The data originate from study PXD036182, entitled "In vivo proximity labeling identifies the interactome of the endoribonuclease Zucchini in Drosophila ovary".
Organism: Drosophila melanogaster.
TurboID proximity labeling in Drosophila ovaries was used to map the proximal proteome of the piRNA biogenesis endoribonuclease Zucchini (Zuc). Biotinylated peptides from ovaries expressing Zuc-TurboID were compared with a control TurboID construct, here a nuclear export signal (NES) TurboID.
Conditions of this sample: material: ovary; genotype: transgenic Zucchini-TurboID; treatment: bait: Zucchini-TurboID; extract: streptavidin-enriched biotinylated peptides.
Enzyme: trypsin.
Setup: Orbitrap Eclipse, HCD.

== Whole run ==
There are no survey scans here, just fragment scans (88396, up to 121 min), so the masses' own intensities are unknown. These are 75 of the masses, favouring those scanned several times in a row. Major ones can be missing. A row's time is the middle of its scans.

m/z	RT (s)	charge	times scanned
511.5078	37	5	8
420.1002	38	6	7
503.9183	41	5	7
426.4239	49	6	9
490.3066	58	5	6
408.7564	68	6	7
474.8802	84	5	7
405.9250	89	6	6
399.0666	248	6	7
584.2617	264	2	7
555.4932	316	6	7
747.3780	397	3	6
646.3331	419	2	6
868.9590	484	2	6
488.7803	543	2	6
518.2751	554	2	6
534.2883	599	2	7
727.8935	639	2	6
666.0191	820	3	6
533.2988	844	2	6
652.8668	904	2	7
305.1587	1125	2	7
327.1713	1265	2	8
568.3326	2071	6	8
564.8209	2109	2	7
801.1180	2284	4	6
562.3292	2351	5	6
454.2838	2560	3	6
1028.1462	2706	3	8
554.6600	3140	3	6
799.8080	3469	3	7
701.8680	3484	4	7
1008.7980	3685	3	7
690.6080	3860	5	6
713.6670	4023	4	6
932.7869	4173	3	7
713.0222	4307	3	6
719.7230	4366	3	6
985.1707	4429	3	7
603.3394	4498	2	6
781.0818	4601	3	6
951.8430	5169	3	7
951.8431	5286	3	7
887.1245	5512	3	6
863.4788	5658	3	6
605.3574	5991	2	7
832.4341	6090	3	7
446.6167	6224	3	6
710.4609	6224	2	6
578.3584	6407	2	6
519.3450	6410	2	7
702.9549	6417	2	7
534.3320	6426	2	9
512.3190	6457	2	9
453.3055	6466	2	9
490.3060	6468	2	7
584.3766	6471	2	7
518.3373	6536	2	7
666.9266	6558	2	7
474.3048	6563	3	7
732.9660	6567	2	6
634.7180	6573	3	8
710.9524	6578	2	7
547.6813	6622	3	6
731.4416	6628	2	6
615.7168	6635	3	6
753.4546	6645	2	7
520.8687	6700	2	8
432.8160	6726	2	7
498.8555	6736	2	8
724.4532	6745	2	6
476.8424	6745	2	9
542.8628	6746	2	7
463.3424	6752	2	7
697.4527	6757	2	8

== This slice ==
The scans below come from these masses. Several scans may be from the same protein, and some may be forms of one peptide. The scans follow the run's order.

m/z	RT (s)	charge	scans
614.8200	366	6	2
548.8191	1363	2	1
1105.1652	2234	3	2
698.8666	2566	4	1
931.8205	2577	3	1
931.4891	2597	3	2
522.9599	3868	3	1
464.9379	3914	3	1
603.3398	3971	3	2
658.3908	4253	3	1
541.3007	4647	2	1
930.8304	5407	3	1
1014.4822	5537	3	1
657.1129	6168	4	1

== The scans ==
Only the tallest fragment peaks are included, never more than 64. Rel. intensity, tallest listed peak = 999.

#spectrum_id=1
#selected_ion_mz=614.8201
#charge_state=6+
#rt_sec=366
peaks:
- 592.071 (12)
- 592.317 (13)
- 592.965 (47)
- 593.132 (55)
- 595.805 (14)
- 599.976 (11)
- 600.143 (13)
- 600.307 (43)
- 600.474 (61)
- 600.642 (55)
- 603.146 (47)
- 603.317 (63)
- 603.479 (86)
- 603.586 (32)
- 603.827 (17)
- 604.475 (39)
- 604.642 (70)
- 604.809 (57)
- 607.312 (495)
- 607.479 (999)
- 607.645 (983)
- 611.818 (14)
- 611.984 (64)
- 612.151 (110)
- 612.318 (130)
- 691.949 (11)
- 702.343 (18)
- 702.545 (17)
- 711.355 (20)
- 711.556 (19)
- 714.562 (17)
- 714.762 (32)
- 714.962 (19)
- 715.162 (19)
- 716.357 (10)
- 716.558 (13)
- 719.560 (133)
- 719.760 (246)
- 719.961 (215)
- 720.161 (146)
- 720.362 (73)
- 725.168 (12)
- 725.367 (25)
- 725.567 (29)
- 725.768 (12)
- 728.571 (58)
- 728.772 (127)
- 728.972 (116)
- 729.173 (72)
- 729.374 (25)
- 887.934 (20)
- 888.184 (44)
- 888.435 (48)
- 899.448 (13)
Best match: unassigned

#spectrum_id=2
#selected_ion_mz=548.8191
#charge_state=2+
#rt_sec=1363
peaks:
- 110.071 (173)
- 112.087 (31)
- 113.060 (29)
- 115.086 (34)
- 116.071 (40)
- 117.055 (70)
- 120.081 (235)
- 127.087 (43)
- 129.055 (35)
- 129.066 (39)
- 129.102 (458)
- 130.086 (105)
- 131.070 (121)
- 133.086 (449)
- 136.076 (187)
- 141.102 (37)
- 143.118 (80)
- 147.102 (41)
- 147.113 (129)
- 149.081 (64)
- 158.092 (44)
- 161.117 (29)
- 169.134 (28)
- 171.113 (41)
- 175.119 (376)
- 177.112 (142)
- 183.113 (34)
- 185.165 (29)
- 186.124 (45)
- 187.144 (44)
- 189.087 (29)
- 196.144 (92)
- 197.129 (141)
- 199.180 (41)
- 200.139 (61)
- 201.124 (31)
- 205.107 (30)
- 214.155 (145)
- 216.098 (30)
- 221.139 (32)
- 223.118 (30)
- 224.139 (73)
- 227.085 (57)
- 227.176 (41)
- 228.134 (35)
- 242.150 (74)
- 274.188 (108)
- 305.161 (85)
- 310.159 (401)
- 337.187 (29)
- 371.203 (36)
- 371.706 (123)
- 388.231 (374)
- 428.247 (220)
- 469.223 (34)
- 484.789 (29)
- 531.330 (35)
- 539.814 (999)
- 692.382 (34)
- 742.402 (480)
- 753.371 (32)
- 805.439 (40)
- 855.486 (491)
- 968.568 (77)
Best match: QLLK(+226.08)NVR (confidence 90%)
Assigned peaks: immonium R-NH3 112.087; y1-NH3 158.092; y1 175.119; internal-LL-CO 199.180; a2 214.155; b2-H2O 224.139; internal-LL 227.176; b2 242.150; y2 274.188; y3-NH3 371.203; y4++ 371.706; y3 388.231; y5++ 428.247; internal-K(+226.08)N 469.223; y6++ 484.789; prec-H2O++ 539.814; b4-NH3 692.382; y4 742.402; b5-H2O 805.439; y5 855.486; y6 968.568

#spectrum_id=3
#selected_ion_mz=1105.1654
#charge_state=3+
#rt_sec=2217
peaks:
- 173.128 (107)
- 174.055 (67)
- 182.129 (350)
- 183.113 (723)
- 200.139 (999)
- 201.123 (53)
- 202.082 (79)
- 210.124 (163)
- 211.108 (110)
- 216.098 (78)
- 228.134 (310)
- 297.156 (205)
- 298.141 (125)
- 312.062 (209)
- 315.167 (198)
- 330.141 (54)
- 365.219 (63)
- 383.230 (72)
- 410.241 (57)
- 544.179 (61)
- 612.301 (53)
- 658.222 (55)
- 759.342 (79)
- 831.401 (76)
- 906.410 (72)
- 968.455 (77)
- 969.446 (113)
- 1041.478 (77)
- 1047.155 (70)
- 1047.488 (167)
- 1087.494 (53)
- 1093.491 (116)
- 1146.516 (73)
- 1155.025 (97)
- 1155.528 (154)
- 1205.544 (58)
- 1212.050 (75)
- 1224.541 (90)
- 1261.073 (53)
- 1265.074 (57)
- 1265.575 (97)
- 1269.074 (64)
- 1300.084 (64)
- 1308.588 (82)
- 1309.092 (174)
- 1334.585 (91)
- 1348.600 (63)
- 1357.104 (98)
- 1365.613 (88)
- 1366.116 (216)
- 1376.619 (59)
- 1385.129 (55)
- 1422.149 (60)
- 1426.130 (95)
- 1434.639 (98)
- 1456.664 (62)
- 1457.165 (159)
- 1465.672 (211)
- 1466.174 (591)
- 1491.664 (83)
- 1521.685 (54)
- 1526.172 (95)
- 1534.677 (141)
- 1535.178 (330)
Best match: unidentified

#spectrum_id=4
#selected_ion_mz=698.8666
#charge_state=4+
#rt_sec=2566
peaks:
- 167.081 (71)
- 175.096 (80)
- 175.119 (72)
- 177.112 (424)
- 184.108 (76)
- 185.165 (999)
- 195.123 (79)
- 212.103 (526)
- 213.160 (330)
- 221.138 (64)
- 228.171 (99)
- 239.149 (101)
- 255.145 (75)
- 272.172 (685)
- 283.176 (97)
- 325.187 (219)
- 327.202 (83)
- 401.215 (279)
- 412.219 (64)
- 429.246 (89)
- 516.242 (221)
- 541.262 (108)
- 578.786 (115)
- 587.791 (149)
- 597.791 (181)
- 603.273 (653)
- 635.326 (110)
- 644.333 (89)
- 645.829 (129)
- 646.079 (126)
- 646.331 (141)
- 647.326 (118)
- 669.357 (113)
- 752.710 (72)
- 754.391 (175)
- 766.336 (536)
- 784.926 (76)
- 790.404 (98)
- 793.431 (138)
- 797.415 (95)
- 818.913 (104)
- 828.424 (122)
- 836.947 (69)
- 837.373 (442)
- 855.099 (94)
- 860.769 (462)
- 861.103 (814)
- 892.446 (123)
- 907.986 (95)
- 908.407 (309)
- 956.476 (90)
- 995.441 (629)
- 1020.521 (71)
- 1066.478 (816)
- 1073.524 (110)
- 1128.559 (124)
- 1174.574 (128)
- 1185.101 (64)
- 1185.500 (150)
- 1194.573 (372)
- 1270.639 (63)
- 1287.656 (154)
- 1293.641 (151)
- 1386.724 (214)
Best match: IVPNLSEKQFETIVKASAAYSDEPR (confidence 99%)
Assigned peaks: y1 175.119; internal-PN-CO 184.108; a2 185.165; internal-PN 212.103; b2 213.160; internal-VK 228.171; y2-NH3 255.145; y2 272.172; internal-PNL 325.187; y3 401.215; internal-PNLS 412.219; y4 516.242; internal-PNLSE 541.262; y11++ 597.791; y5 603.273; y23++++ 645.829; y23++++ isotope 646.079; y23++++ 2nd isotope 646.331; y12++ 647.326; internal-PNLSEK 669.357; y20+++ 752.710; y14++ 754.391; y6 766.336; y21+++ 790.404; y15++ 818.913; y22+++ 828.424; y7 837.373; y23+++ 860.769; y23+++ isotope 861.103; y16++ 892.446; y8 908.407; y17++ 956.476; y9 995.441; y18++ 1020.521; y10 1066.478; y20++ 1128.559; y21++ 1185.101; y11 1194.573; y12 1293.641; b12 1386.724

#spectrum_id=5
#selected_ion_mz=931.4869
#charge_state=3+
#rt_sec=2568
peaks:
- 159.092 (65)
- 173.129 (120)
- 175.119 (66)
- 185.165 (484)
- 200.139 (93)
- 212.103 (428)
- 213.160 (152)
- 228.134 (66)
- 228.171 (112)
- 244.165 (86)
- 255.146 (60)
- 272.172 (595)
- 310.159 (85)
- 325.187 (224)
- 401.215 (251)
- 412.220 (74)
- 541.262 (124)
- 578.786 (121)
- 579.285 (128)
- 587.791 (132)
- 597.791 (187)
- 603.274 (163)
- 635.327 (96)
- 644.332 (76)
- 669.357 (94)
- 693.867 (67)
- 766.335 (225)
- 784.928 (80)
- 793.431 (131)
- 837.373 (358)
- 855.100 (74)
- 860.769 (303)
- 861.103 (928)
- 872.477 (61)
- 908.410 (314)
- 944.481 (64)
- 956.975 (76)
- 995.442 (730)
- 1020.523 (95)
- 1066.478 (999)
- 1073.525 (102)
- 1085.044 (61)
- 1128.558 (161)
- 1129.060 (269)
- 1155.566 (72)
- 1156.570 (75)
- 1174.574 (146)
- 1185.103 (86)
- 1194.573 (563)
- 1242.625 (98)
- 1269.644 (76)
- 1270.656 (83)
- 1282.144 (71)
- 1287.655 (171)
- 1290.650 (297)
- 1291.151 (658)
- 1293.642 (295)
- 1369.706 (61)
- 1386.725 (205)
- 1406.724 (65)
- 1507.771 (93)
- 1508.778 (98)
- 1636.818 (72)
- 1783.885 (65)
Same neutral mass as scan 4, at another charge and at about the same time. Shared peaks include scan 4's y10, y11, y11++, y12, y18++, y20++, y21++ and y23+++.
Best match: IVPNLSEKQFETIVKASAAYSDEPR (confidence 99%)
Assigned peaks: y1 175.119; a2 185.165; internal-KA 200.139; internal-PN 212.103; b2 213.160; internal-NL 228.134; internal-VK 228.171; y2-NH3 255.146; y2 272.172; internal-PNL 325.187; y3 401.215; internal-PNLS 412.220; internal-PNLSE 541.262; y11++ 597.791; y5 603.274; internal-PNLSEK 669.357; b12++ 693.867; y6 766.335; y7 837.373; y23+++ 860.769; y8 908.410; y9 995.442; y18++ 1020.523; y10 1066.478; y19++ 1085.044; y20++ 1128.558; y20++ isotope 1129.060; y21++ 1185.103; y11 1194.573; y23-NH3++ 1282.144; y23++ 1290.650; y23++ isotope 1291.151; y12 1293.642; b12-NH3 1369.706; b12 1386.725; y13 1406.724; y14 1507.771; y14 isotope 1508.778; y15 1636.818; y16 1783.885

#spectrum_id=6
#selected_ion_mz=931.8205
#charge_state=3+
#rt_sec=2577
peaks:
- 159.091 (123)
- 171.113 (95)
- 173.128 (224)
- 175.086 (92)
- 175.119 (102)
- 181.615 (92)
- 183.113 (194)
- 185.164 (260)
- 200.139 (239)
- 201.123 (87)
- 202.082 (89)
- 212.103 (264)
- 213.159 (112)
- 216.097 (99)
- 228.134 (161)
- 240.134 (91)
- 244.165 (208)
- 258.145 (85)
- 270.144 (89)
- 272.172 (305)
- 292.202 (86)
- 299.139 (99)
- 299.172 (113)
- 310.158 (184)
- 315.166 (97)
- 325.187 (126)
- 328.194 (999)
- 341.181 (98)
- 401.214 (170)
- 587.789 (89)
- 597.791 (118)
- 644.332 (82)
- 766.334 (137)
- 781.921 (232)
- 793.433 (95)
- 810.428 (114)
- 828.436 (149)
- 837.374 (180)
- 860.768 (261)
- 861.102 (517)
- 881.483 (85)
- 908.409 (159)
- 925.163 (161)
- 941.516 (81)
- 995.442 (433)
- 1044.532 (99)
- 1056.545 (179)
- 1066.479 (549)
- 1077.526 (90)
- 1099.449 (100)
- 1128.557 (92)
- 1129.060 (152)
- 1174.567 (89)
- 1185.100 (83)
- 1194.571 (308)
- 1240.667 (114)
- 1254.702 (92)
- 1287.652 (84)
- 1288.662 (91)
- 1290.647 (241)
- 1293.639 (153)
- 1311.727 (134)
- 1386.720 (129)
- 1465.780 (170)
Best match: IVPNLSEKQFETIVKASAAYSDEPR as its M+1 isotope (confidence 99%)
Assigned peaks: y1 175.119; a2 185.164; b2 213.159; y2 272.172; b3-H2O 292.202; internal-NLS 315.166; internal-PNL 325.187; y3 401.214; y11++ 597.791; y6 766.334; y7 837.374; y23+++ 860.768; y23+++ isotope 861.102; y8 908.409; y9 995.442; y10 1066.479; y20++ 1128.557; y20++ isotope 1129.060; y21++ 1185.100; y11 1194.571; y23++ 1290.647; y12 1293.639; b12 1386.720

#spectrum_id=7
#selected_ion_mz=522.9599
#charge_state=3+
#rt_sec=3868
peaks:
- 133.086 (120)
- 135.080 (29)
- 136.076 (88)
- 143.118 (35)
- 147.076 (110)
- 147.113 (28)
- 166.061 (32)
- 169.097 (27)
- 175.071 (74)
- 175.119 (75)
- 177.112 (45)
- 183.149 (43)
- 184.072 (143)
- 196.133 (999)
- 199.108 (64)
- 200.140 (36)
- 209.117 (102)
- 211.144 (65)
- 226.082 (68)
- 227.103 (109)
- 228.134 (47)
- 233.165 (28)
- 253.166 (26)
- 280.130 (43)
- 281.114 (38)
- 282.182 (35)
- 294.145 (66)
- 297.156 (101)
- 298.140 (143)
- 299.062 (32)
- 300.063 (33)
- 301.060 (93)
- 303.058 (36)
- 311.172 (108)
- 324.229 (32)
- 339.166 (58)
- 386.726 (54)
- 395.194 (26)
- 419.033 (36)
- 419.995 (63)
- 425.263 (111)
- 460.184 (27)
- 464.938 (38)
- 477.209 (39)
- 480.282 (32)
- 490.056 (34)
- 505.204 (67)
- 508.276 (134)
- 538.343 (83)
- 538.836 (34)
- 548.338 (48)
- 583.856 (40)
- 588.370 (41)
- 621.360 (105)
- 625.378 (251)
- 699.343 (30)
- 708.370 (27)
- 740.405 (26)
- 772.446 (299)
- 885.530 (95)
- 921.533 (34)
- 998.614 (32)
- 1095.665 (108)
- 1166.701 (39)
Best match: SSPEAPLIFSLLHR (confidence 99%)
Assigned peaks: a2 147.076; b2 175.071; y1 175.119; internal-PEA-H2O 280.130; internal-APL 282.182; internal-PEA 298.140; internal-PLI 324.229; y6++ 386.726; internal-PEAP 395.194; y3 425.263; y12+++ 464.938; internal-PEAPL 508.276; y4 538.343; y9++ 548.338; y10++ 583.856; internal-PEAPLI 621.360; y5 625.378; y6 772.446; y7 885.530; y8 998.614; y9 1095.665; y10 1166.701

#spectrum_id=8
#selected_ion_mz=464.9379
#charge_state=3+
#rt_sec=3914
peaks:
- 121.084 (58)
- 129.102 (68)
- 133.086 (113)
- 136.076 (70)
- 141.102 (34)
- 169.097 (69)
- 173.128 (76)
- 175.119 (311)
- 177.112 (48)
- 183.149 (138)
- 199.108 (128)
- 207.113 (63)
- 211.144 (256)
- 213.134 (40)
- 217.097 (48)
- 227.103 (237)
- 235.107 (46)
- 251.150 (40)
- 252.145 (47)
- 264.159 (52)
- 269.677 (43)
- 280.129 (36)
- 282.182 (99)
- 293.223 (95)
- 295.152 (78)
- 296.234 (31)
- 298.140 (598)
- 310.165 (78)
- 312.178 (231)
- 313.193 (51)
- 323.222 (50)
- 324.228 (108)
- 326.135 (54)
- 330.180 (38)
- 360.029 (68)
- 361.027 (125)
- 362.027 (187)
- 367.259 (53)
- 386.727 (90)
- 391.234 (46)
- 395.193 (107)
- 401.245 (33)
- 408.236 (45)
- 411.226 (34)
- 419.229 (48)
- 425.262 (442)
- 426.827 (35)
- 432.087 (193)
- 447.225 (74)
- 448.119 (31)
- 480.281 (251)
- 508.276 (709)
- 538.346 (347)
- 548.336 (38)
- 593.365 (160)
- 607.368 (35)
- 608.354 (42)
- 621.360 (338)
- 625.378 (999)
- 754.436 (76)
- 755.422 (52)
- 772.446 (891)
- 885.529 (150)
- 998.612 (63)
Against scan 7, this peptide measures about 174.07 Da lighter. The peaks in common include scan 7's y3, y4, y5, y6, y6++, y7, y8 and y9++.
Best match: PEAPLIFSLLHR (confidence 99%)
Assigned peaks: internal-AP-CO 141.102; internal-AP 169.097; y1 175.119; internal-PL-CO 183.149; a2 199.108; internal-FS-CO 207.113; internal-PL 211.144; y3++ 213.134; internal-FS-H2O 217.097; b2 227.103; internal-FS 235.107; internal-LH 251.150; y4++ 269.677; b3-H2O 280.129; internal-APL 282.182; y2-NH3 295.152; b3 298.140; y2 312.178; y5++ 313.193; internal-PLI 324.228; y6++ 386.727; b4 395.193; y3-NH3 408.236; internal-EAPL 411.226; y3 425.262; a5 480.281; b5 508.276; y4 538.346; y9++ 548.336; a6 593.365; y5-H2O 607.368; y5-NH3 608.354; b6 621.360; y5 625.378; y6-H2O 754.436; y6-NH3 755.422; y6 772.446; y7 885.529; y8 998.612

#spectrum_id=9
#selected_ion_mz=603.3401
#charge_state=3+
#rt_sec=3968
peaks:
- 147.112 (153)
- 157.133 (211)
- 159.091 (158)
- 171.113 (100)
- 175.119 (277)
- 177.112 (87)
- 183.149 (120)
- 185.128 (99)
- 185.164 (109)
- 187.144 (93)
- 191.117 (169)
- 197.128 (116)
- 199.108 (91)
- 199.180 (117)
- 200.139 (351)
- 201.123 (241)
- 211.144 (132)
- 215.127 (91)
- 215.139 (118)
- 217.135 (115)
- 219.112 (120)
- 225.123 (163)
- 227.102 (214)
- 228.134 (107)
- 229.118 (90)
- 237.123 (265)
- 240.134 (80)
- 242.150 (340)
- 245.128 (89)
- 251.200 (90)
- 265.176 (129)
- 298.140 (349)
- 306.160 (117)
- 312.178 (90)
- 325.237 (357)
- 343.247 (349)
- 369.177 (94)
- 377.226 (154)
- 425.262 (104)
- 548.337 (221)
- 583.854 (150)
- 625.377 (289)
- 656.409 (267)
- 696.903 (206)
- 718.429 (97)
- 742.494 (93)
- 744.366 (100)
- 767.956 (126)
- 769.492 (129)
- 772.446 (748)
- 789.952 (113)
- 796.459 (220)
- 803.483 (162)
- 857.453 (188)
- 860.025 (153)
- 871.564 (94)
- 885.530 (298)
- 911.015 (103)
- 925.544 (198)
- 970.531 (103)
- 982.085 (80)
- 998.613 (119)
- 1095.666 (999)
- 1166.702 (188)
Relative to scan 7, the neutral mass is about 241.14 Da heavier. Shared peaks include scan 7's y5, y6, y7, y8, y9, y9++, y10 and y10++.
Best match: IQSSPEAPLIFSLLHR (confidence 99%)
Assigned peaks: y1 175.119; b2-NH3 225.123; b2 242.150; internal-PEA 298.140; y2 312.178; y3 425.262; y9++ 548.337; y10++ 583.854; y5 625.377; y12++ 696.903; y6 772.446; y7 885.530; y8 998.613; y9 1095.666; y10 1166.702

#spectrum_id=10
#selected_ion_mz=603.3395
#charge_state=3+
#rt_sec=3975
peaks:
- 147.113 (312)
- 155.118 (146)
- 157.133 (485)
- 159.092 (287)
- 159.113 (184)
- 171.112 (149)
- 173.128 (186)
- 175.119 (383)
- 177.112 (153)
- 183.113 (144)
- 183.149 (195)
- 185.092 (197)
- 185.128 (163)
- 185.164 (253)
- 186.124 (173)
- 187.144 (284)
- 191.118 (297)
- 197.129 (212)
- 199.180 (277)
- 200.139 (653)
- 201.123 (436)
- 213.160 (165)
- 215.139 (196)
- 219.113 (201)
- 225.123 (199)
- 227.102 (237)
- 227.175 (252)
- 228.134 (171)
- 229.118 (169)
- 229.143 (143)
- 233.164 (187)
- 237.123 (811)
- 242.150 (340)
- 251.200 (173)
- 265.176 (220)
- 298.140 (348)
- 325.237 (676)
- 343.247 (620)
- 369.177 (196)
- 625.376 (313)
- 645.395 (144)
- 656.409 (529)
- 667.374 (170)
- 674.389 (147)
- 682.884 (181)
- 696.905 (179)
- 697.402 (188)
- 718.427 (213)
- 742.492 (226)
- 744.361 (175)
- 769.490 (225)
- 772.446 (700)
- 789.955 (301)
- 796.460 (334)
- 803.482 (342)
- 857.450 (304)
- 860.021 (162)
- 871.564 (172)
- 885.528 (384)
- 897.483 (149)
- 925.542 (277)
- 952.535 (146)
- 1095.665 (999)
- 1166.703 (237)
The same precursor as scan 9 and at about the same time. Shared peaks include scan 9's b2, y1, y5, y6, y7, y9, y10 and y12++.
Best match: IQSSPEAPLIFSLLHR (confidence 99%)
Assigned peaks: y1 175.119; b2-NH3 225.123; b2 242.150; internal-PEA 298.140; y5 625.376; y12++ 696.905; y12++ isotope 697.402; y6 772.446; y7 885.528; y9 1095.665; y10 1166.703

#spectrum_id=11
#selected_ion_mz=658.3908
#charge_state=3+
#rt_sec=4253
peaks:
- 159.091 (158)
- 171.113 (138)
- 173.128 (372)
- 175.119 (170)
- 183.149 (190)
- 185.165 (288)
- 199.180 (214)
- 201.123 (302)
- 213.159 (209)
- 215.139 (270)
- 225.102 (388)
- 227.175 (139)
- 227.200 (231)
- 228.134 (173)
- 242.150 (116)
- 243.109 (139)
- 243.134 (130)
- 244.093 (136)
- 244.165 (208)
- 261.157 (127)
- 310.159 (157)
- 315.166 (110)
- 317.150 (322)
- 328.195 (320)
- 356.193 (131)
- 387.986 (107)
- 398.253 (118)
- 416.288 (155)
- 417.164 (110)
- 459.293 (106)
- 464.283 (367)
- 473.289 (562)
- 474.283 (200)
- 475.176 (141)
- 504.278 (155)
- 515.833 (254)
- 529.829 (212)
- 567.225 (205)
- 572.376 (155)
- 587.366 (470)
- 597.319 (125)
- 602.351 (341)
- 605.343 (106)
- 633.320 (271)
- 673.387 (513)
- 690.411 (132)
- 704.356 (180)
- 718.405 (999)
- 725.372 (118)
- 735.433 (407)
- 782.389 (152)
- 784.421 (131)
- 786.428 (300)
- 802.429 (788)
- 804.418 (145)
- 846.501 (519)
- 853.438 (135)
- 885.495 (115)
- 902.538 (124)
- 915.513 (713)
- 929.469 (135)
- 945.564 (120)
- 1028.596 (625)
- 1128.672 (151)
Best match: ARFVIMKVLLEAGEGLVK (confidence 99%)
Assigned peaks: internal-GL 171.113; internal-VI-CO 185.165; internal-LL-CO 199.180; internal-VI 213.159; internal-LE-CO 215.139; internal-LL 227.175; internal-LE 243.134; internal-GEG 244.093; y7-H2O++ 328.195; y4 416.288; b8-H2O++ 464.283; b8++ 473.289; b4 474.283; b9++ 529.829; b5 587.366; y6 602.351; y7 673.387; a6 690.411; b6 718.405; y8-H2O 784.421; y8 802.429; b7 846.501; y9 915.513; b8 945.564; y10 1028.596

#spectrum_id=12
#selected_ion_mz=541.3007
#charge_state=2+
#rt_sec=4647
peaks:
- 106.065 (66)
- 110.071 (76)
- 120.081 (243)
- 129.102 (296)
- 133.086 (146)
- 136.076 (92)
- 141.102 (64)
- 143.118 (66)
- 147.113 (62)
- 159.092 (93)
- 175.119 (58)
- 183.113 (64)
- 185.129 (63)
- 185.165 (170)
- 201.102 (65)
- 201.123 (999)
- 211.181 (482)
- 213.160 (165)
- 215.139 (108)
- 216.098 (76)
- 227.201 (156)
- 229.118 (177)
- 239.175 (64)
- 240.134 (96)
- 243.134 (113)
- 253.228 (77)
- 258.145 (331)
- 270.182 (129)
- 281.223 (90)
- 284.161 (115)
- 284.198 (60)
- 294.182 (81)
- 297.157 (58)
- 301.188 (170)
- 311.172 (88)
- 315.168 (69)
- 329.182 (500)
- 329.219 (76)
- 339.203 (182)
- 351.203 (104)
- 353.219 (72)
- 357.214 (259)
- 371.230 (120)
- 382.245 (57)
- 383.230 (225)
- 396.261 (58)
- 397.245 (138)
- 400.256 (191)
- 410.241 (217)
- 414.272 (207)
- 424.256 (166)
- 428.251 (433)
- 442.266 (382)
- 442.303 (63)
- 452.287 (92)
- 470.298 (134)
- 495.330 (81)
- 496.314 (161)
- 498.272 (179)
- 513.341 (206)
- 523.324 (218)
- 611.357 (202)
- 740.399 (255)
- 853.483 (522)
Best match: DILEIFGFK (confidence 99%)
Assigned peaks: immonium F 120.081; y1-H2O 129.102; y1 147.113; a2 201.123; b2 229.118; y2 294.182; y3 351.203; y4 498.272; y5 611.357; y6 740.399; y7 853.483

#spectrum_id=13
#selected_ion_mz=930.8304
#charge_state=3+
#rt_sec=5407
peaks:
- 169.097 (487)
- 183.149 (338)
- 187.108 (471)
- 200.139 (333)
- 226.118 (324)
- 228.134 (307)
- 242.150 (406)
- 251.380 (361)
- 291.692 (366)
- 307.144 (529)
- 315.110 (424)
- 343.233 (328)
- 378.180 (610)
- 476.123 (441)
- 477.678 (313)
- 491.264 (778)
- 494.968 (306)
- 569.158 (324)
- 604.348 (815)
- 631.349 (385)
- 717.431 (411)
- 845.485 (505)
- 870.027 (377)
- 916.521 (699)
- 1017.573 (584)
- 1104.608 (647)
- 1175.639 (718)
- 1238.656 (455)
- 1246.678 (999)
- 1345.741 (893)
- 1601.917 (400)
Best match: GVGTEEMLISTAKQVAASTAQLLIAC(+57.02)K (confidence 99%)
Assigned peaks: internal-AK 200.139; internal-QV 228.134; internal-QL 242.150; y2 307.144; y3 378.180; y4 491.264; y5 604.348; y6 717.431; y7 845.485; y8 916.521; y9 1017.573; y10 1104.608; y11 1175.639; y23++ 1238.656; y12 1246.678; y13 1345.741; y15 1601.917

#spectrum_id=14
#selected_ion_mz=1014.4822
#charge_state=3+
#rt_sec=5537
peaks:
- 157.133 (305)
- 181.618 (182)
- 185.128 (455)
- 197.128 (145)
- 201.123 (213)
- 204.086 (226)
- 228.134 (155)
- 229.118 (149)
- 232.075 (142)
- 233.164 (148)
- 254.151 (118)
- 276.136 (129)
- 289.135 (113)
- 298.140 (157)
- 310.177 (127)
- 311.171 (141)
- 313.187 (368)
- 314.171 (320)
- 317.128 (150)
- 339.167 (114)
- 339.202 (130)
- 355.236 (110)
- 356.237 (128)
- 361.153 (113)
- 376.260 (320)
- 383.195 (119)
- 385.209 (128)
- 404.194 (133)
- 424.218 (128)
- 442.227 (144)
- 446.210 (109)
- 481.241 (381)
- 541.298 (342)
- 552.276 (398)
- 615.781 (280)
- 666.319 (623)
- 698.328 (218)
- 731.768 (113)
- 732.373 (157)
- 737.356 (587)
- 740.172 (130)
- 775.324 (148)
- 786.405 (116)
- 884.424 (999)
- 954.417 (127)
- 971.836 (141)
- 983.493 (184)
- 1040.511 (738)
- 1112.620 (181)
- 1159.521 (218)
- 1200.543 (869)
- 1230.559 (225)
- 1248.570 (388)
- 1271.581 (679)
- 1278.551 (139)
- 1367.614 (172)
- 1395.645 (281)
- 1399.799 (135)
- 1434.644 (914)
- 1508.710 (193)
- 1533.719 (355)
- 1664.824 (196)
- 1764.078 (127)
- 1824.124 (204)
Best match: ALEAGVSADDFTAFLVYAC(+57.02)GVFANAGNYK (confidence 99%)
Assigned peaks: a2 157.133; b2 185.128; internal-AGV 228.134; internal-AC(+57.02) 232.075; y2 310.177; b3 314.171; internal-C(+57.02)GV 317.128; b4 385.209; internal-FANA 404.194; y3 424.218; b5 442.227; y4 481.241; b6 541.298; y5 552.276; y6 666.319; y7 737.356; y8 884.424; y9 983.493; y10 1040.511; b12-H2O 1159.521; y11 1200.543; b13-H2O 1230.559; b13 1248.570; y12 1271.581; b14 1395.645; y13 1434.644; b15 1508.710; y14 1533.719

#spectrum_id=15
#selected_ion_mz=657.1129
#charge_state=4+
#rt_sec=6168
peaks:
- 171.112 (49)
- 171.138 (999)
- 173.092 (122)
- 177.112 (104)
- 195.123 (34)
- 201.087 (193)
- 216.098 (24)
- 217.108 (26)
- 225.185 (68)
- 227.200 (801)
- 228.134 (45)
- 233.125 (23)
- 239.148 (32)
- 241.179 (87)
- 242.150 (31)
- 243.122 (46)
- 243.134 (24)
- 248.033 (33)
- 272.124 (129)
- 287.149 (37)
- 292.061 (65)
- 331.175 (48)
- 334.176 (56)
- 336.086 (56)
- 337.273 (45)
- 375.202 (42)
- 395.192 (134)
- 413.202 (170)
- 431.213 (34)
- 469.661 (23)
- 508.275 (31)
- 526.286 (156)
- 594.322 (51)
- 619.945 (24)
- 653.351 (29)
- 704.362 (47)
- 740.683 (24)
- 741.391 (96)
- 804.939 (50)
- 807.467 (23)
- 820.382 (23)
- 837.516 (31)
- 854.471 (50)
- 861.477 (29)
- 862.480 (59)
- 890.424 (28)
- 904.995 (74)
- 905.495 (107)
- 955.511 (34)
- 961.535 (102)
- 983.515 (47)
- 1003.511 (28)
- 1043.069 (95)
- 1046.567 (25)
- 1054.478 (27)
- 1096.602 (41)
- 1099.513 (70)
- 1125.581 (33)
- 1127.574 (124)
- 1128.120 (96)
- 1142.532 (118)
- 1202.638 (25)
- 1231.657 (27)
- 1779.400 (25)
Best match: AEAVGLYLSLQRDILEIFGFKDK (confidence 99%)
Assigned peaks: a2 173.092; b2 201.087; internal-AVG 228.134; b3 272.124; internal-GLY 334.176; y5 594.322; b7 704.362; y6 741.391; y13++ 804.939; y7 854.471; y14++ 861.477; y15++ 904.995; y15++ isotope 905.495; y16++ 961.535; y8 983.515; y17++ 1043.069; y9 1096.602; y19++ 1128.120; b22-NH3++ 1231.657

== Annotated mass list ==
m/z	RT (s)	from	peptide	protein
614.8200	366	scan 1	unknown	-
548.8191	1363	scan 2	QLLK(+226.08)NVR	rhea
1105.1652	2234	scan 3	unknown	-
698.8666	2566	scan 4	IVPNLSEKQFETIVKASAAYSDEPR	DppIII
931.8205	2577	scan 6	IVPNLSEKQFETIVKASAAYSDEPR as its M+1 isotope	DppIII
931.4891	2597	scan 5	IVPNLSEKQFETIVKASAAYSDEPR	DppIII
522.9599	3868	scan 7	SSPEAPLIFSLLHR	DppIII
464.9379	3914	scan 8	PEAPLIFSLLHR	DppIII
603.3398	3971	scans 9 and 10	IQSSPEAPLIFSLLHR	DppIII
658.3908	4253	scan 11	ARFVIMKVLLEAGEGLVK	DppIII
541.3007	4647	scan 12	DILEIFGFK	DppIII
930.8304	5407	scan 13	GVGTEEMLISTAKQVAASTAQLLIAC(+57.02)K	rhea
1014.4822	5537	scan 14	ALEAGVSADDFTAFLVYAC(+57.02)GVFANAGNYK	DppIII
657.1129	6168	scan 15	AEAVGLYLSLQRDILEIFGFKDK	DppIII

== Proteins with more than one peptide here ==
- Scans 2 and 13: 2 peptides of Rhea, isoform B (rhea, Q9VSL8). These scans cover residues 2424-2450 and 2525-2531 of its 2836 residues.
- Scans 4, 5, 6, 7, 8, 9, 10, 11, 12, 14 and 15: 8 peptides of Dipeptidyl peptidase 3 (DppIII, Q9VHR8). These scans cover residues 115-130, 144-172, 179-203, 567-589 and 629-646 of its 786 residues.